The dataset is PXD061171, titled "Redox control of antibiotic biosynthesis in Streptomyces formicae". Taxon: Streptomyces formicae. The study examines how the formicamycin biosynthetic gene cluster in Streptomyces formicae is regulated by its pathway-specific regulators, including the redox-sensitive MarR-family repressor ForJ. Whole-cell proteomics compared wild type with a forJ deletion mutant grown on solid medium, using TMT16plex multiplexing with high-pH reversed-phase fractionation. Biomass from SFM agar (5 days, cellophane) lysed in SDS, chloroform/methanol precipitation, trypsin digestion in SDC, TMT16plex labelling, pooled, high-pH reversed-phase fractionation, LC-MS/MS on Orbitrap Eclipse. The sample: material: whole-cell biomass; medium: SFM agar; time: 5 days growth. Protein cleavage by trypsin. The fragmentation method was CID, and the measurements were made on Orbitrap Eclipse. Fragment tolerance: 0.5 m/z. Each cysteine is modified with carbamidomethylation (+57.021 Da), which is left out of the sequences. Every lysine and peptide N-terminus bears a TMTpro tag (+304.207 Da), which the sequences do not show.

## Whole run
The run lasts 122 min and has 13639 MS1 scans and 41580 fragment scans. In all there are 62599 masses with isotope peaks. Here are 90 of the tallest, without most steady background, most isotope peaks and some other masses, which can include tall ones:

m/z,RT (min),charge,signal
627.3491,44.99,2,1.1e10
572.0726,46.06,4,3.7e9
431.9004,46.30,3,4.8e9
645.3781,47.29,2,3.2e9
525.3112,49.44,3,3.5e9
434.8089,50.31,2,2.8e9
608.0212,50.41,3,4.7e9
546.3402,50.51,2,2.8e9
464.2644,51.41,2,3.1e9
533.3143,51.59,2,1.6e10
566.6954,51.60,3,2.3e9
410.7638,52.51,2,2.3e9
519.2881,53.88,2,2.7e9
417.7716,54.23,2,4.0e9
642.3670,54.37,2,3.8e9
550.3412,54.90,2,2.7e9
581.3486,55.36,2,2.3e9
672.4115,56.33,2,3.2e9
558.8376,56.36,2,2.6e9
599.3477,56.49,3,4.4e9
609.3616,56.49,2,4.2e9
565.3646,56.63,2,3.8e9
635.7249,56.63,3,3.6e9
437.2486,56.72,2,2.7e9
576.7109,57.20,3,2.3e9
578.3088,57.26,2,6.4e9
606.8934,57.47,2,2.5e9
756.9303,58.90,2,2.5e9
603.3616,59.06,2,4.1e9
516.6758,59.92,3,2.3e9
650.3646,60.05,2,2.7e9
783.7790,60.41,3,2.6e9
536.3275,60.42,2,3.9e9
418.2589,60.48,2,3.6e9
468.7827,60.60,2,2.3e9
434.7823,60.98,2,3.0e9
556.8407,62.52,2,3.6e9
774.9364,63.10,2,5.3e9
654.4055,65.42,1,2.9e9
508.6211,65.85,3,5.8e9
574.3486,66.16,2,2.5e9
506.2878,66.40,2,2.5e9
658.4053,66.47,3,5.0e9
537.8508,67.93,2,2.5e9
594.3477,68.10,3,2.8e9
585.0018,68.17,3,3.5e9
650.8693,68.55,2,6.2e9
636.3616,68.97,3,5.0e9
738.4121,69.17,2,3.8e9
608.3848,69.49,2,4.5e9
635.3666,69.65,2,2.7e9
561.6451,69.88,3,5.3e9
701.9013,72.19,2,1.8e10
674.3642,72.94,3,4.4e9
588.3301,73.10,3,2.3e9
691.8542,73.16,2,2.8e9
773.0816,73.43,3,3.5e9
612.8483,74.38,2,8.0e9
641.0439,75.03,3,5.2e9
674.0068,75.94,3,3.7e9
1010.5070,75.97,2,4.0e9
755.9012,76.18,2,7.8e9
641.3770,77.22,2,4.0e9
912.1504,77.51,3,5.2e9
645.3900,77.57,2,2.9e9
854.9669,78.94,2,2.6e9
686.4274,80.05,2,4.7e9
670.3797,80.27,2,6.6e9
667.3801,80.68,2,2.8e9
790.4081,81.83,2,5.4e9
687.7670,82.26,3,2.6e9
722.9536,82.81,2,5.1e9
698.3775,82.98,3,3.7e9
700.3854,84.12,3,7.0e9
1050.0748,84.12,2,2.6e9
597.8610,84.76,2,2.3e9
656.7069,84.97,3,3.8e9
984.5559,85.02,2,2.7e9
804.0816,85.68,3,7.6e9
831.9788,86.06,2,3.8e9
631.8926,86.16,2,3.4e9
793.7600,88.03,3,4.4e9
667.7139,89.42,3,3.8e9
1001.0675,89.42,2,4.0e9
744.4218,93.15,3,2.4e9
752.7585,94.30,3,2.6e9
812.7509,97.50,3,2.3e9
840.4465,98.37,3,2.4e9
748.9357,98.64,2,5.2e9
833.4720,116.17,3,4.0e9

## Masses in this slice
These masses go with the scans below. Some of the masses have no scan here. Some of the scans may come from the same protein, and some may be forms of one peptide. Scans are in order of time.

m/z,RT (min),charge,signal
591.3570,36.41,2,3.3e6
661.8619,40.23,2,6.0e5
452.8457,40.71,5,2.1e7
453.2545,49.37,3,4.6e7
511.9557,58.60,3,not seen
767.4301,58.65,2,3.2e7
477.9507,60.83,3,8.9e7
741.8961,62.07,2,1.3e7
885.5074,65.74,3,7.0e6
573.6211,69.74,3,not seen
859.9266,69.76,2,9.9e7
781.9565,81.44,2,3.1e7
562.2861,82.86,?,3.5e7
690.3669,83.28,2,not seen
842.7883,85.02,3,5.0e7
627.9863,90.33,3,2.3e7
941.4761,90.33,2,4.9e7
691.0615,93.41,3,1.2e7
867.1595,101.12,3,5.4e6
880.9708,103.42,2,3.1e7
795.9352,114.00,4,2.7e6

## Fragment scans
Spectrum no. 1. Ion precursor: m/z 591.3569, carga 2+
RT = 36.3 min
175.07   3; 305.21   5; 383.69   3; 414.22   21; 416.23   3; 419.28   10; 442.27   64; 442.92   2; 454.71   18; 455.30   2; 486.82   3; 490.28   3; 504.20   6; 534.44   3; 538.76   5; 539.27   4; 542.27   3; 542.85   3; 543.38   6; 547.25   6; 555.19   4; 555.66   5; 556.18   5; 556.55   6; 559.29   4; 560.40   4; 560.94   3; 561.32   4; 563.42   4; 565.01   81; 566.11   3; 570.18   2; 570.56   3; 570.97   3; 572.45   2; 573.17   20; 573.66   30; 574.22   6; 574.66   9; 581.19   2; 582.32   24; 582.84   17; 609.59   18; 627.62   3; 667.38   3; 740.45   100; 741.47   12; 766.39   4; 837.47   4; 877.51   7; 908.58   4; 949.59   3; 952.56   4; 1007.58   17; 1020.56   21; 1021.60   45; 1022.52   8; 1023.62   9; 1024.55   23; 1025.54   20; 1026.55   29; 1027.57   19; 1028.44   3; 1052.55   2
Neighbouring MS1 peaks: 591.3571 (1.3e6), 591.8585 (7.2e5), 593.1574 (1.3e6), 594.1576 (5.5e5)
Proposed peptides:
1. HPQVAAVR 95%
Explained peaks:
- 740.45: y7+
- 442.27: b1+
- 582.32: precursor-H2O++
- 414.22: a1+
- 454.71: b6++
- 1007.58: b7+
- 741.47: y7+ M+1
- 419.28: b5++
- 908.58: b6+
- 539.27: b2+
- 837.47: b5+
- 766.39: b4+
- 667.38: b3+
- 416.23: y4+
- 175.07: y1+

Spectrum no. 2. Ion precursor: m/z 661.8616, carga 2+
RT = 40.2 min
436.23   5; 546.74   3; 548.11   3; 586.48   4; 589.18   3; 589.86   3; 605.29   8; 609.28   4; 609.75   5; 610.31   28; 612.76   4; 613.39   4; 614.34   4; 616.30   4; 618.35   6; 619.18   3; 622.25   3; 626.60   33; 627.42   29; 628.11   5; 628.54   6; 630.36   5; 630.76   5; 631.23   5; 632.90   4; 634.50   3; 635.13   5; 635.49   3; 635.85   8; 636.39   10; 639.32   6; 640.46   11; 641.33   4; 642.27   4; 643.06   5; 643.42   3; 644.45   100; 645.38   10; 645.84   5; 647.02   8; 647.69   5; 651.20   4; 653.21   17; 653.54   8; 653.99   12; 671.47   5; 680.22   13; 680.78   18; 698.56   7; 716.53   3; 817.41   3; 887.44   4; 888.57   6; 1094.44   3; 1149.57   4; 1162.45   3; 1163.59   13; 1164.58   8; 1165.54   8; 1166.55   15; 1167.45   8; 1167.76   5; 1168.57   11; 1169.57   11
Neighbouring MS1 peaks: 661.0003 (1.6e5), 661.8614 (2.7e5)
Proposed peptides: no peptide assigned

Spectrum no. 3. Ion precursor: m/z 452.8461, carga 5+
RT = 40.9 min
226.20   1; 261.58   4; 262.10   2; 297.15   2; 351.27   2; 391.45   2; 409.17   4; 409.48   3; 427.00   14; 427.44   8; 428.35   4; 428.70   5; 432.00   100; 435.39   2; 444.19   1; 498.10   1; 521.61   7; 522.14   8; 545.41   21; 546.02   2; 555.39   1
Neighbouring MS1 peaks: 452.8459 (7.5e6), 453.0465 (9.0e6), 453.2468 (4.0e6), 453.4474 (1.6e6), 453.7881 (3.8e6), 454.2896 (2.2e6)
Proposed peptides: unknown

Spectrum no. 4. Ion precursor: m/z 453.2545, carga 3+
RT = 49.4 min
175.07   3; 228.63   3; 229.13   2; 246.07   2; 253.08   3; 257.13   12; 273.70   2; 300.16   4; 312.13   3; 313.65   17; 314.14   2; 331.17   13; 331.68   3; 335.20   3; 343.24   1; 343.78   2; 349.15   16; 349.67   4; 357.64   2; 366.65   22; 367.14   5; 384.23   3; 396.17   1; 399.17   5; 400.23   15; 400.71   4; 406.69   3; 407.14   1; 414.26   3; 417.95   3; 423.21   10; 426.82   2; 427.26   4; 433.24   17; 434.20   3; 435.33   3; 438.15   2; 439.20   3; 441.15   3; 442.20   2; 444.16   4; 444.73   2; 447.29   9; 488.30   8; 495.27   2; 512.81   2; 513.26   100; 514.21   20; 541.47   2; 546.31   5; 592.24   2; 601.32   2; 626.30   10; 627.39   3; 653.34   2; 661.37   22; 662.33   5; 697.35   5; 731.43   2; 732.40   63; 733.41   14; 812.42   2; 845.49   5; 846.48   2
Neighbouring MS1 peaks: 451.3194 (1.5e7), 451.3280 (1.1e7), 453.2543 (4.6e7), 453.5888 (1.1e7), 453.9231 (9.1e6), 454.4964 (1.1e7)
Proposed peptides:
1. QLDALGGSHR 99%
Explained peaks:
- 513.26: y5+
- 732.40: b4+
- 366.65: b4++
- 661.37: b3+
- 514.21: y5+ M+1
- 433.24: b1+
- 313.65: y6++
- 349.15: y7++
- 733.41: b4+ M+1
- 331.17: b3++
- 257.13: y5++
- 626.30: y6+
- 423.21: b5++
- 447.29: precursor-H2O+++
- 845.49: b5+
- 662.33: b3+ M+1
- 697.35: y7+
- 399.17: y3+
- 546.31: b2+
- 228.63: y4++
- 439.20: y4-NH3+
- 312.13: y2+
- 175.07: y1+
- 406.69: y8++
- 627.39: y6+ M+1
- 434.20: b1+ M+1
- 438.15: y4-H2O+
- 812.42: y8+
- 846.48: b5+ M+1

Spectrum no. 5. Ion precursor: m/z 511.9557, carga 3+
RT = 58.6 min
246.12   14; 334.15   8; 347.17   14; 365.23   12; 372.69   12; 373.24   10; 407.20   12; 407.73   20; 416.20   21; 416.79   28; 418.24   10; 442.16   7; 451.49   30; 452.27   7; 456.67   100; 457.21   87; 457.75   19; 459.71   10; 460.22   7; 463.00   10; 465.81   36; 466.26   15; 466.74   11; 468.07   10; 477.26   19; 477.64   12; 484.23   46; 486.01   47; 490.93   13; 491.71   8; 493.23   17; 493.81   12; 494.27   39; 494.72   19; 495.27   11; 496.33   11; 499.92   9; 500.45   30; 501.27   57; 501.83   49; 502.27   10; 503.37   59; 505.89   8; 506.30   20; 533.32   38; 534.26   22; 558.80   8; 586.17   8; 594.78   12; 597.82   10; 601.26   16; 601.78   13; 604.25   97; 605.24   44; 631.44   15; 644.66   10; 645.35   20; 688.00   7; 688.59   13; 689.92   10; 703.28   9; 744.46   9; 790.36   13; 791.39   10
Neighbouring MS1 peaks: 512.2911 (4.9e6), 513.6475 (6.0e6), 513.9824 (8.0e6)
Proposed peptides:
1. APTGLSVADATAR 90%
Explained peaks:
- 604.25: y6+
- 501.27: b8++
- 605.24: y6+ M+1
- 533.32: y5+
- 465.81: b7++
- 416.20: b6++
- 506.30: precursor-H2O+++
- 631.44: b4+
- 246.12: y2+
- 347.17: y3+
- 790.36: y8+
- 418.24: y4+
- 744.46: b5+
- 703.28: y7+
- 558.80: b9++

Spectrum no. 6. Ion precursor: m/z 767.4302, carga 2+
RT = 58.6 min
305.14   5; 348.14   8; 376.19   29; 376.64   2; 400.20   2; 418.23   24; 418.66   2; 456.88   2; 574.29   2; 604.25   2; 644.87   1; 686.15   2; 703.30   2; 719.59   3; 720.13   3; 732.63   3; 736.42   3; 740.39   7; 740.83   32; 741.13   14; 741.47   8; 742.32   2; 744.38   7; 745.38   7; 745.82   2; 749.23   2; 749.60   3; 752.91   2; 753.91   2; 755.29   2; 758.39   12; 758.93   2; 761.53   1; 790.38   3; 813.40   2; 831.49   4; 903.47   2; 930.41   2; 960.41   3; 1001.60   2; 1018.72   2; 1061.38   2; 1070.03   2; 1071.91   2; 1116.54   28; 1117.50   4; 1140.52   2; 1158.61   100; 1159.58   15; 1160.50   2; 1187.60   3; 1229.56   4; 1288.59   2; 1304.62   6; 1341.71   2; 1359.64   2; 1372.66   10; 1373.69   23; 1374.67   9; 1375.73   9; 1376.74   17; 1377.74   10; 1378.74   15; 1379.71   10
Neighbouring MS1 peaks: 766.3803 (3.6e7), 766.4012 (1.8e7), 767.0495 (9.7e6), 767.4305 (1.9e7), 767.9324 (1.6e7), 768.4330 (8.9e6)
Same neutral mass as scan 5, at another charge and at about the same time. Recurring here: that scan's b5+, y4+ and y8+.
Proposed peptides:
1. APTGLSVADATAR 99%
Explained peaks:
- 1158.61: y12+
- 376.19: b1+
- 1116.54: b9+
- 418.23: y4+
- 1159.58: y12+ M+1
- 758.39: precursor-H2O++
- 348.14: a1+
- 744.38: b5+
- 1117.50: b9+ M+1
- 831.49: b6+
- 960.41: y10+
- 790.38: y8+
- 1187.60: b10+
- 813.40: b6-H2O+
- 1341.71: b12-H2O+
- 1140.52: y12-H2O+
- 1001.60: b8+
- 574.29: b3+

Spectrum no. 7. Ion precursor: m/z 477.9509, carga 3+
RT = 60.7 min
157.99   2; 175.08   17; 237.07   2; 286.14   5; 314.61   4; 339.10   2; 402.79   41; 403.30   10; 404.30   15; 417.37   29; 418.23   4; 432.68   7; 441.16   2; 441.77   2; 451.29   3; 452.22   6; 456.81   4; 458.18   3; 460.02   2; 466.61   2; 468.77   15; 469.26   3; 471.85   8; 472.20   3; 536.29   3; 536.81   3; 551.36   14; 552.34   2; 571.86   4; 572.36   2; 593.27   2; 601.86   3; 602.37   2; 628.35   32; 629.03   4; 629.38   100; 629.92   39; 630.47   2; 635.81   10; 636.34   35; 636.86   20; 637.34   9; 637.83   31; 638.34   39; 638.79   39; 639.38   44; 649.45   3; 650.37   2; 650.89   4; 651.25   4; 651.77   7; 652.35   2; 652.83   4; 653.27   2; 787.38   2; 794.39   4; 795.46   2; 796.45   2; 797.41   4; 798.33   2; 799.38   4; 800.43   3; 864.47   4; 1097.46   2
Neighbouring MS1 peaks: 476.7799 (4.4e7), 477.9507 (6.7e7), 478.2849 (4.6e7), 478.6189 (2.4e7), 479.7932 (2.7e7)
Proposed peptides:
1. FVPRPLGADR 99%
Explained peaks:
- 629.38: b9++
- 402.79: b4++
- 628.35: y6+
- 175.08: y1+
- 551.36: b2+
- 452.22: b1+
- 571.86: b8++
- 314.61: y6++
- 451.29: b5++
- 536.29: b7++
- 552.34: b2+ M+1
- 441.16: y8++

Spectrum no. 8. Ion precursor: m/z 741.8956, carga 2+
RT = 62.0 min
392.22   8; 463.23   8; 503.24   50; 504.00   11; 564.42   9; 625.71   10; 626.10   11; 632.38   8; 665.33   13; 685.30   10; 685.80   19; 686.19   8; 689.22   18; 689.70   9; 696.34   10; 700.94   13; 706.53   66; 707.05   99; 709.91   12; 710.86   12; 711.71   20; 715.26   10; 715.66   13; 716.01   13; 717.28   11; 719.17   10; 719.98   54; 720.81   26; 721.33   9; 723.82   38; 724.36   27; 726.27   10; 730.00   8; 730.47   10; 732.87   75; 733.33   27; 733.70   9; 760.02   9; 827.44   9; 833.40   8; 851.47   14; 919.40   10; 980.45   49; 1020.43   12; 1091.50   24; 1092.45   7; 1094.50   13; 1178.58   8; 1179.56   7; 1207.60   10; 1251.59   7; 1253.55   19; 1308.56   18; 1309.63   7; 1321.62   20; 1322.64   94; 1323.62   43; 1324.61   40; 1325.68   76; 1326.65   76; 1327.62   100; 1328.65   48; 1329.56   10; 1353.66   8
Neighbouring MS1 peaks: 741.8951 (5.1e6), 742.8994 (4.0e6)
Proposed peptides:
1. SATTWENITR 99%
Explained peaks:
- 732.87: precursor-H2O++
- 503.24: y4+
- 980.45: b6+
- 1091.50: y9+
- 1308.56: b9+
- 851.47: b5+
- 1094.50: b7+
- 665.33: b4+
- 1020.43: y8+
- 919.40: y7+
- 1207.60: b8+
- 564.42: b3+
- 632.38: y5+
- 833.40: b5-H2O+
- 392.22: b1+
- 463.23: b2+
- 1309.63: b9+ M+1
- 1092.45: y9+ M+1

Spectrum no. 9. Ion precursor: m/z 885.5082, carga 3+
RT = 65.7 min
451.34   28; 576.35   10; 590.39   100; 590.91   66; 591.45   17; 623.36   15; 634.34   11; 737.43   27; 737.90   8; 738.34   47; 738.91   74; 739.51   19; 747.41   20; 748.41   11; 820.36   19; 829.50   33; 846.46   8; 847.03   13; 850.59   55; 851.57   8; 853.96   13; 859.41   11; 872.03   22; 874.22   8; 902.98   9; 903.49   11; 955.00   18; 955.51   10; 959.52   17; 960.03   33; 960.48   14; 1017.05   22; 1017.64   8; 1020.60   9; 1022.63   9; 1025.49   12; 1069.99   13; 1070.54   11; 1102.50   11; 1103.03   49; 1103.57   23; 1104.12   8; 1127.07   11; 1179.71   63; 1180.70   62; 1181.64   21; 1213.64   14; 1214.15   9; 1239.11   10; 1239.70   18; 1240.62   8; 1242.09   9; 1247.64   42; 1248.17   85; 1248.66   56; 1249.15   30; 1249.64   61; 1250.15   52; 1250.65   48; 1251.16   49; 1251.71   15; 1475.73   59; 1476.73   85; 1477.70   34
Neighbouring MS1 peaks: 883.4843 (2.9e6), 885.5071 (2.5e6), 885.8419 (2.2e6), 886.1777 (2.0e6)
Proposed peptides:
1. GSGQLKPPTGCLINGDK 99%
Explained peaks:
- 590.39: b6++
- 590.91: y8++
- 1179.71: b6+
- 1475.73: y11+
- 850.59: y5+
- 1103.03: b16++
- 960.03: b13++
- 451.34: y1+
- 737.43: y4+
- 1103.57: y15++
- 1017.05: b14++
- 747.41: b5+
- 955.00: y12++
- 623.36: y3+
- 748.41: b5+ M+1
- 903.49: b12++
- 634.34: b4+
- 846.46: b11++
- 737.90: b9++
- 851.57: y5+ M+1

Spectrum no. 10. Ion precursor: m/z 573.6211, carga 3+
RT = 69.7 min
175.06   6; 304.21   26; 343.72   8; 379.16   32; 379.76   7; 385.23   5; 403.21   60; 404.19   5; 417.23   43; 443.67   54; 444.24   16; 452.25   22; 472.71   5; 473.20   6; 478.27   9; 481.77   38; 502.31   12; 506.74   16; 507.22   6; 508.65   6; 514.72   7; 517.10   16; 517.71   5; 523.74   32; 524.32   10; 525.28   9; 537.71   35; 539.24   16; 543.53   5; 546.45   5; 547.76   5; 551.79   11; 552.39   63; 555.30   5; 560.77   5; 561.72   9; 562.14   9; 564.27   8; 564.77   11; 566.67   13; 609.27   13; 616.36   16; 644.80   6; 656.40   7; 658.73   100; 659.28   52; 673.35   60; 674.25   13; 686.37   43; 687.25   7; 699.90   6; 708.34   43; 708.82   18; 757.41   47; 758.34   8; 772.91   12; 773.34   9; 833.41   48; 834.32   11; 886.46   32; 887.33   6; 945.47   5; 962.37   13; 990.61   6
Proposed peptides:
1. SFFAECGNVVER 99%
Explained peaks:
- 658.73: b9++
- 552.39: b7++
- 403.21: y3+
- 673.35: y6+
- 833.41: y7+
- 757.41: b4+
- 686.37: b3+
- 417.23: y7++
- 708.34: b10++
- 481.77: y8++
- 886.46: b5+
- 523.74: b6++
- 304.21: y2+
- 539.24: b2+
- 517.10: y9++
- 616.36: y5+
- 609.27: b8++
- 674.25: y6+ M+1
- 962.37: y8+
- 502.31: y4+
- 772.91: b11++
- 834.32: y7+ M+1
- 343.72: b3++
- 758.34: b4+ M+1
- 687.25: b3+ M+1
- 514.72: b6-H2O++
- 175.06: y1+
- 887.33: b5+ M+1
- 472.71: y8-H2O++
- 404.19: y3+ M+1
- 385.23: y3-H2O+

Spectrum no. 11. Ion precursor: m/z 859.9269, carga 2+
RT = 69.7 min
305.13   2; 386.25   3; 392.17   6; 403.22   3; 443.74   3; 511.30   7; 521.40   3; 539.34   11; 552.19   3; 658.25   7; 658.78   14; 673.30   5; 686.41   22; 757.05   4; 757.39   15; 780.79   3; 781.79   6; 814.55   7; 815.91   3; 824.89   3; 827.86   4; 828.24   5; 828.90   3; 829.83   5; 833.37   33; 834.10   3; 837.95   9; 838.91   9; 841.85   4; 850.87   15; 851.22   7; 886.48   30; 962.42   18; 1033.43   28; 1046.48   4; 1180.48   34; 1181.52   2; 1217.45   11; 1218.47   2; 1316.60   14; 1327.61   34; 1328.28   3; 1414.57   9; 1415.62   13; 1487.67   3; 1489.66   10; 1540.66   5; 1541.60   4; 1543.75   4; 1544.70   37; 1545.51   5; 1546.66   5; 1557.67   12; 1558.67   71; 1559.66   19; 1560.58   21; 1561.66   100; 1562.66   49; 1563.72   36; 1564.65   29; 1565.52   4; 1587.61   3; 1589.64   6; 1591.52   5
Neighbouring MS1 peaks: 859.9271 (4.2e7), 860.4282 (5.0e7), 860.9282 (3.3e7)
Same neutral mass as scan 10, in a different charge state and at about the same time. The peaks in common include scan 10's b2+, b3+, b4+, b5+, y3+, y6+, y7+ and y8+.
Proposed peptides:
1. SFFAECGNVVER 99%
Explained peaks:
- 1544.70: b11+
- 1327.61: y11+
- 1180.48: y10+
- 833.37: y7+
- 886.48: b5+
- 1033.43: y9+
- 686.41: b3+
- 962.42: y8+
- 850.87: precursor-H2O++
- 757.39: b4+
- 1316.60: b9+
- 1415.62: b10+
- 1217.45: b8+
- 539.34: b2+
- 511.30: a2+
- 658.25: a3+
- 392.17: b1+
- 1545.51: b11+ M+1
- 673.30: y6+
- 1046.48: b6+
- 386.25: y3-NH3+
- 521.40: b2-H2O+
- 403.22: y3+
- 1218.47: b8+ M+1
- 1181.52: y10+ M+1

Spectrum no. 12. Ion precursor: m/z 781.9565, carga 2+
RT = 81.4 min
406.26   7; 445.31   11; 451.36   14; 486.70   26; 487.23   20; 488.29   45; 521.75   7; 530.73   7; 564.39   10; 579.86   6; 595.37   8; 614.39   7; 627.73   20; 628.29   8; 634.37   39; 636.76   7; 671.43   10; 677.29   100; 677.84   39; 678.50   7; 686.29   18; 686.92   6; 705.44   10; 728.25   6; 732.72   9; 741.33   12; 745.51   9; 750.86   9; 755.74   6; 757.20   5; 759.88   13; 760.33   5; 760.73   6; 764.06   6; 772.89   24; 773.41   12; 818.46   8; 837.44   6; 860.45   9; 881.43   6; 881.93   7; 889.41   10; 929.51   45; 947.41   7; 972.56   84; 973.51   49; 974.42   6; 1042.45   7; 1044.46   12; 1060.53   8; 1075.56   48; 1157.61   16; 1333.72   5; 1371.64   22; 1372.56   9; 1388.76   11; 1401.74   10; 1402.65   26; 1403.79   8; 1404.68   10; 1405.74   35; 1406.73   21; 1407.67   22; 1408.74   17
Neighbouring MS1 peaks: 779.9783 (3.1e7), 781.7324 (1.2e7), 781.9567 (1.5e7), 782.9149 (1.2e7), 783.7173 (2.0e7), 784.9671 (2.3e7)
Proposed peptides:
1. TLDALAADTVIR 99%
Explained peaks:
- 677.29: a4+
- 1075.56: b8+
- 488.29: y4+
- 929.51: y9+
- 634.37: b3+
- 772.89: precursor-H2O++
- 1157.61: y11+
- 1044.46: y10+
- 1388.76: b11+
- 705.44: b4+
- 889.41: b6+
- 745.51: y7+
- 818.46: b5+
- 406.26: b1+

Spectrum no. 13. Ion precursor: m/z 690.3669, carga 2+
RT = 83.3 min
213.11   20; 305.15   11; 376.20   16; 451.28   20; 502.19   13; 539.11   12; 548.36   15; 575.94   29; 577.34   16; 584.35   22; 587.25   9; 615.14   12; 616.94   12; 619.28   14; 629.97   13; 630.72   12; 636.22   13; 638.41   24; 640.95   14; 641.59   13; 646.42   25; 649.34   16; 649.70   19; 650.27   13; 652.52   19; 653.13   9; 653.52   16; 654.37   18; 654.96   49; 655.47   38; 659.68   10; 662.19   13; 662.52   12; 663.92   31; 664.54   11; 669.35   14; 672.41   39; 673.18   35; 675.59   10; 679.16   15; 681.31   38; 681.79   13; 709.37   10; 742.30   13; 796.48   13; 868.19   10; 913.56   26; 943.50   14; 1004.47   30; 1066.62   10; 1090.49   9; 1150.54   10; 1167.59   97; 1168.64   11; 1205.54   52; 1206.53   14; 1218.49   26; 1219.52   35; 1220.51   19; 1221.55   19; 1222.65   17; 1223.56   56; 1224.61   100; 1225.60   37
Proposed peptides:
1. AYVASFFDR 99%
Explained peaks:
- 1205.54: b8+
- 681.31: precursor-H2O++
- 1004.47: y8+
- 638.41: b3+
- 584.35: y4+
- 376.20: b1+
- 1206.53: b8+ M+1
- 943.50: b6+
- 796.48: b5+
- 742.30: y6+
- 539.11: b2+
- 709.37: b4+
- 1090.49: b7+

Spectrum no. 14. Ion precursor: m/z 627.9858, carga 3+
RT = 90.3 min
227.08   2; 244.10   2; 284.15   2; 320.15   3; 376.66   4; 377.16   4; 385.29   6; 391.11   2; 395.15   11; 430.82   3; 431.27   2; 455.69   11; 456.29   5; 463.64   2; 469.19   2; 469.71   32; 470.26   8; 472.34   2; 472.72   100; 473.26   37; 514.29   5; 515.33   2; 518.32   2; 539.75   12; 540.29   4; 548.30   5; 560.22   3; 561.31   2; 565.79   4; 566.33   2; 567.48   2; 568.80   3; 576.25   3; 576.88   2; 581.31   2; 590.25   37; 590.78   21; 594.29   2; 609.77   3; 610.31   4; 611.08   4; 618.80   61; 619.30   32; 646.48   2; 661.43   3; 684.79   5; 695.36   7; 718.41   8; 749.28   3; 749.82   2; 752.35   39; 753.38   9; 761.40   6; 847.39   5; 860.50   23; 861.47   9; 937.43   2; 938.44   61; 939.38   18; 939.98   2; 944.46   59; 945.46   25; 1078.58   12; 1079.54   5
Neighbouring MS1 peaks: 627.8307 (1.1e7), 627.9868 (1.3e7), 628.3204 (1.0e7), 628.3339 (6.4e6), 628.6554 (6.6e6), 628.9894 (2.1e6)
Proposed peptides:
1. GGEFGWPEGFEPLR 99%
Explained peaks:
- 472.72: y8++
- 938.44: b6+
- 944.46: y8+
- 752.35: b5+
- 469.71: b6++
- 945.46: y8+ M+1
- 939.38: b6+ M+1
- 753.38: b5+ M+1
- 718.41: y6+
- 695.36: b4+
- 385.29: y3+
- 514.29: y4+
- 847.39: y7+
- 548.30: b3+
- 684.79: b10++
- 565.79: y9++
- 661.43: y5+
- 518.32: b7++
- 515.33: y4+ M+1

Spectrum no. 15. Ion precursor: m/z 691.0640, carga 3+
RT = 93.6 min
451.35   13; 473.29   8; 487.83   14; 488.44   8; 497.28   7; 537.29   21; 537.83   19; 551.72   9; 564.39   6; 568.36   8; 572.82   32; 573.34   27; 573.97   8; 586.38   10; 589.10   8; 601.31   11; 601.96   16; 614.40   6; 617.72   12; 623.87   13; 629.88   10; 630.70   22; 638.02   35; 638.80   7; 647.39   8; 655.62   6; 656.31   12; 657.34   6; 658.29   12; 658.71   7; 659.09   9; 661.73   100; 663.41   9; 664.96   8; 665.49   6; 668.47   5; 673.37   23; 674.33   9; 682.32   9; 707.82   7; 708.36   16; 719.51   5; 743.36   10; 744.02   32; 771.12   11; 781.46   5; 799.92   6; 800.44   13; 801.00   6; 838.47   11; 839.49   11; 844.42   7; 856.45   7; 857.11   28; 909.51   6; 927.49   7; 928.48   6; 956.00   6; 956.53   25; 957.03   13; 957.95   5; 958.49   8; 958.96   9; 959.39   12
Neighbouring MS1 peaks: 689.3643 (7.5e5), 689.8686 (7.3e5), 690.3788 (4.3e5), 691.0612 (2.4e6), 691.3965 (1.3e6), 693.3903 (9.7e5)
Proposed peptides: unknown

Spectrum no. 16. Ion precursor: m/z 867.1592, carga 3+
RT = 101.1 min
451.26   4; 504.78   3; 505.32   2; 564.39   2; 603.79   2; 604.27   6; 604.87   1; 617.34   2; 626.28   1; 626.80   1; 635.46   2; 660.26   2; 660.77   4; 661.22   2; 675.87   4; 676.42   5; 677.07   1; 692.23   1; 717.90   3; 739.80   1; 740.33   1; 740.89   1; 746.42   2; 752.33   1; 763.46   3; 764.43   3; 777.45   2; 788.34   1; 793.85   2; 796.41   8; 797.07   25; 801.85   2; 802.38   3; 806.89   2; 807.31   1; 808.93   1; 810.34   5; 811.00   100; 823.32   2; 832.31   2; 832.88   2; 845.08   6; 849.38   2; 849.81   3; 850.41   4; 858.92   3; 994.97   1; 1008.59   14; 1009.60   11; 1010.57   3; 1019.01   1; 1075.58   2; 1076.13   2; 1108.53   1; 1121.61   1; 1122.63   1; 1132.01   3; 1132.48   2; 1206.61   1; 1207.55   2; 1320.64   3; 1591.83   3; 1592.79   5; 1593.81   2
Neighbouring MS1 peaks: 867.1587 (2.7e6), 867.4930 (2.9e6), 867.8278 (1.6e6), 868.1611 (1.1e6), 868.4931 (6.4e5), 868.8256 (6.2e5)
Proposed peptides:
1. LQTLGSMSEVQIPFEALK 90%
Explained peaks:
- 1008.59: y6+
- 1009.60: y6+ M+1
- 796.41: b12++
- 845.08: b13++
- 451.26: y1+
- 675.87: b10++
- 1591.83: b12+
- 504.78: y6++
- 564.39: y2+

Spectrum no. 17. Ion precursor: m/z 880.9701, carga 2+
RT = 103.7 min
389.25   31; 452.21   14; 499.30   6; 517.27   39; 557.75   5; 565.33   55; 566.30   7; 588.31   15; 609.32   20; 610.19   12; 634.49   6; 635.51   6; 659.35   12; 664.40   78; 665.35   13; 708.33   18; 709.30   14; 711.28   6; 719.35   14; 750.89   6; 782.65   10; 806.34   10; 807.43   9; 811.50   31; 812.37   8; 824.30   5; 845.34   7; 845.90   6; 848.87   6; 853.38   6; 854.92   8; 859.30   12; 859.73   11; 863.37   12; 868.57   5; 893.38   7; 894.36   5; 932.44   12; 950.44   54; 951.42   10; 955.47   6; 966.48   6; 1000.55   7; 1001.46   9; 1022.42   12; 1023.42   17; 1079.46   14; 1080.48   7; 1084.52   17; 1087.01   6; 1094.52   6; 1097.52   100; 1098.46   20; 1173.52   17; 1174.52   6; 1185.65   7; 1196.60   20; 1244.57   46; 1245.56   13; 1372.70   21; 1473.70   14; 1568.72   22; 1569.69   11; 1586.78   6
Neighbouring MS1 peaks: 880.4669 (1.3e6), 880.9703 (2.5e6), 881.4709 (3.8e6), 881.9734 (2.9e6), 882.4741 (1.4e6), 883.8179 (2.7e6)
Proposed peptides: unassigned

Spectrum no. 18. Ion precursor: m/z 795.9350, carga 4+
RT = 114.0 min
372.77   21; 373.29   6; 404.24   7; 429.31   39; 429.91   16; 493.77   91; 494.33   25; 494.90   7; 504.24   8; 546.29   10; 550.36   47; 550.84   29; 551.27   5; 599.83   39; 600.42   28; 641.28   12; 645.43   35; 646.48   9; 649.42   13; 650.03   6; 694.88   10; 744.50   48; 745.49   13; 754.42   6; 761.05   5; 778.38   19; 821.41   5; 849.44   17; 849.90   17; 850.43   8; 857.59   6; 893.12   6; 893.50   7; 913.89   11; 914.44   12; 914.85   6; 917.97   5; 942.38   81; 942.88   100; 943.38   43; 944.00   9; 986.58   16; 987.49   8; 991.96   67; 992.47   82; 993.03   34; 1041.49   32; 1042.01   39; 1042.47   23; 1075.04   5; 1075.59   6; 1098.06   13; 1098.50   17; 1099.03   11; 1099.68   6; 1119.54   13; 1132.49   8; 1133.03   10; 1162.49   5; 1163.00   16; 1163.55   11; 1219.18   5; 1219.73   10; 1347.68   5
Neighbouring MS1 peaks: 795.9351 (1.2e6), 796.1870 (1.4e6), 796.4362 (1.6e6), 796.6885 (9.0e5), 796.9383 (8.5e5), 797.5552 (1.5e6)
Proposed peptides:
1. VAAVVLELVVGEGGHVLSDDYLHSLER 99%
Explained peaks:
- 942.88: y17++
- 992.47: y18++
- 744.50: b5+
- 550.36: b8++
- 1042.01: y19++
- 429.31: b6++
- 645.43: b4+
- 372.77: b5++
- 849.44: y15++
- 1098.50: y20++
- 986.58: b7+
- 1163.00: y21++
- 745.49: b5+ M+1
- 641.28: y5+
- 913.89: y16++
- 546.29: b3+
- 1133.03: b20++
- 694.88: y19+++
- 646.48: b4+ M+1
- 504.24: y4+
- 987.49: b7+ M+1
- 404.24: b1+
- 857.59: b6+
- 754.42: y6+
- 1075.04: b19++
- 1219.18: y22++
- 1347.68: y11+

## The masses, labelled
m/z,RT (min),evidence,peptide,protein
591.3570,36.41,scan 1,HPQVAAVR,Acetylornithine aminotransferase (A0A291Q0Q5)
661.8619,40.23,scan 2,unassigned,-
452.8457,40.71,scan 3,unassigned,-
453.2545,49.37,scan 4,QLDALGGSHR,chitinase (A0A291Q306)
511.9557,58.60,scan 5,APTGLSVADATAR,chitinase (A0A291Q306)
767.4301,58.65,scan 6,APTGLSVADATAR,chitinase (A0A291Q306)
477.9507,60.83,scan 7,FVPRPLGADR,"Type II/IV secretion system ATP hydrolase TadA/VirB11/CpaF, TadA subfamily (A0A291QF25)"
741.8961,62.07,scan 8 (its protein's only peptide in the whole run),SATTWENITR,DUF218 domain-containing protein (A0A291Q0F4) (rests on one peptide)
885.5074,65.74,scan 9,GSGQLKPPTGCLINGDK,chitinase (A0A291Q306)
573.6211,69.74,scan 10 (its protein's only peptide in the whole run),SFFAECGNVVER,Acyl-CoA synthetase (A0A291Q6R7) (rests on one peptide)
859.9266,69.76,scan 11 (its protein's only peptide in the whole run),SFFAECGNVVER,Acyl-CoA synthetase (A0A291Q6R7) (rests on one peptide)
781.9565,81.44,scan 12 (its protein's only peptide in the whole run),TLDALAADTVIR,Zinc finger CGNR domain-containing protein (A0A291QHW1) (rests on one peptide)
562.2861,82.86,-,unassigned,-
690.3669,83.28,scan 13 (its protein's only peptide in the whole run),AYVASFFDR,Putative esterase (A0A291QF42) (rests on one peptide)
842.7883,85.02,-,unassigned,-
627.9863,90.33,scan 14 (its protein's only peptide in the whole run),GGEFGWPEGFEPLR,Ribosomal RNA small subunit methyltransferase D (A0A291QGX7) (rests on one peptide)
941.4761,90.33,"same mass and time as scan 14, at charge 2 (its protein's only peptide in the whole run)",GGEFGWPEGFEPLR,Ribosomal RNA small subunit methyltransferase D (A0A291QGX7) (rests on one peptide)
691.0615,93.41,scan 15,unassigned,-
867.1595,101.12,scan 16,LQTLGSMSEVQIPFEALK,"Type II/IV secretion system ATP hydrolase TadA/VirB11/CpaF, TadA subfamily (A0A291QF25)"
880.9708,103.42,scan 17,unassigned,-
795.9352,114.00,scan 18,VAAVVLELVVGEGGHVLSDDYLHSLER,Acetylornithine aminotransferase (A0A291Q0Q5)

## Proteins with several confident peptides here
- Scans 1 and 18: 2 peptides of Acetylornithine aminotransferase (KY5_0302, A0A291Q0Q5). These scans cover residues 202-228 and 350-357 of its 434 residues.
- Scans 4, 5, 6 and 9: 3 peptides of chitinase (KY5_0974, A0A291Q306). These scans cover residues 130-146, 157-169 and 554-563 of its 771 residues.
- Scans 7 and 16: 2 peptides of Type II/IV secretion system ATP hydrolase TadA/VirB11/CpaF, TadA subfamily (KY5_5140, A0A291QF25). These scans cover residues 328-345 and 390-399 of its 445 residues.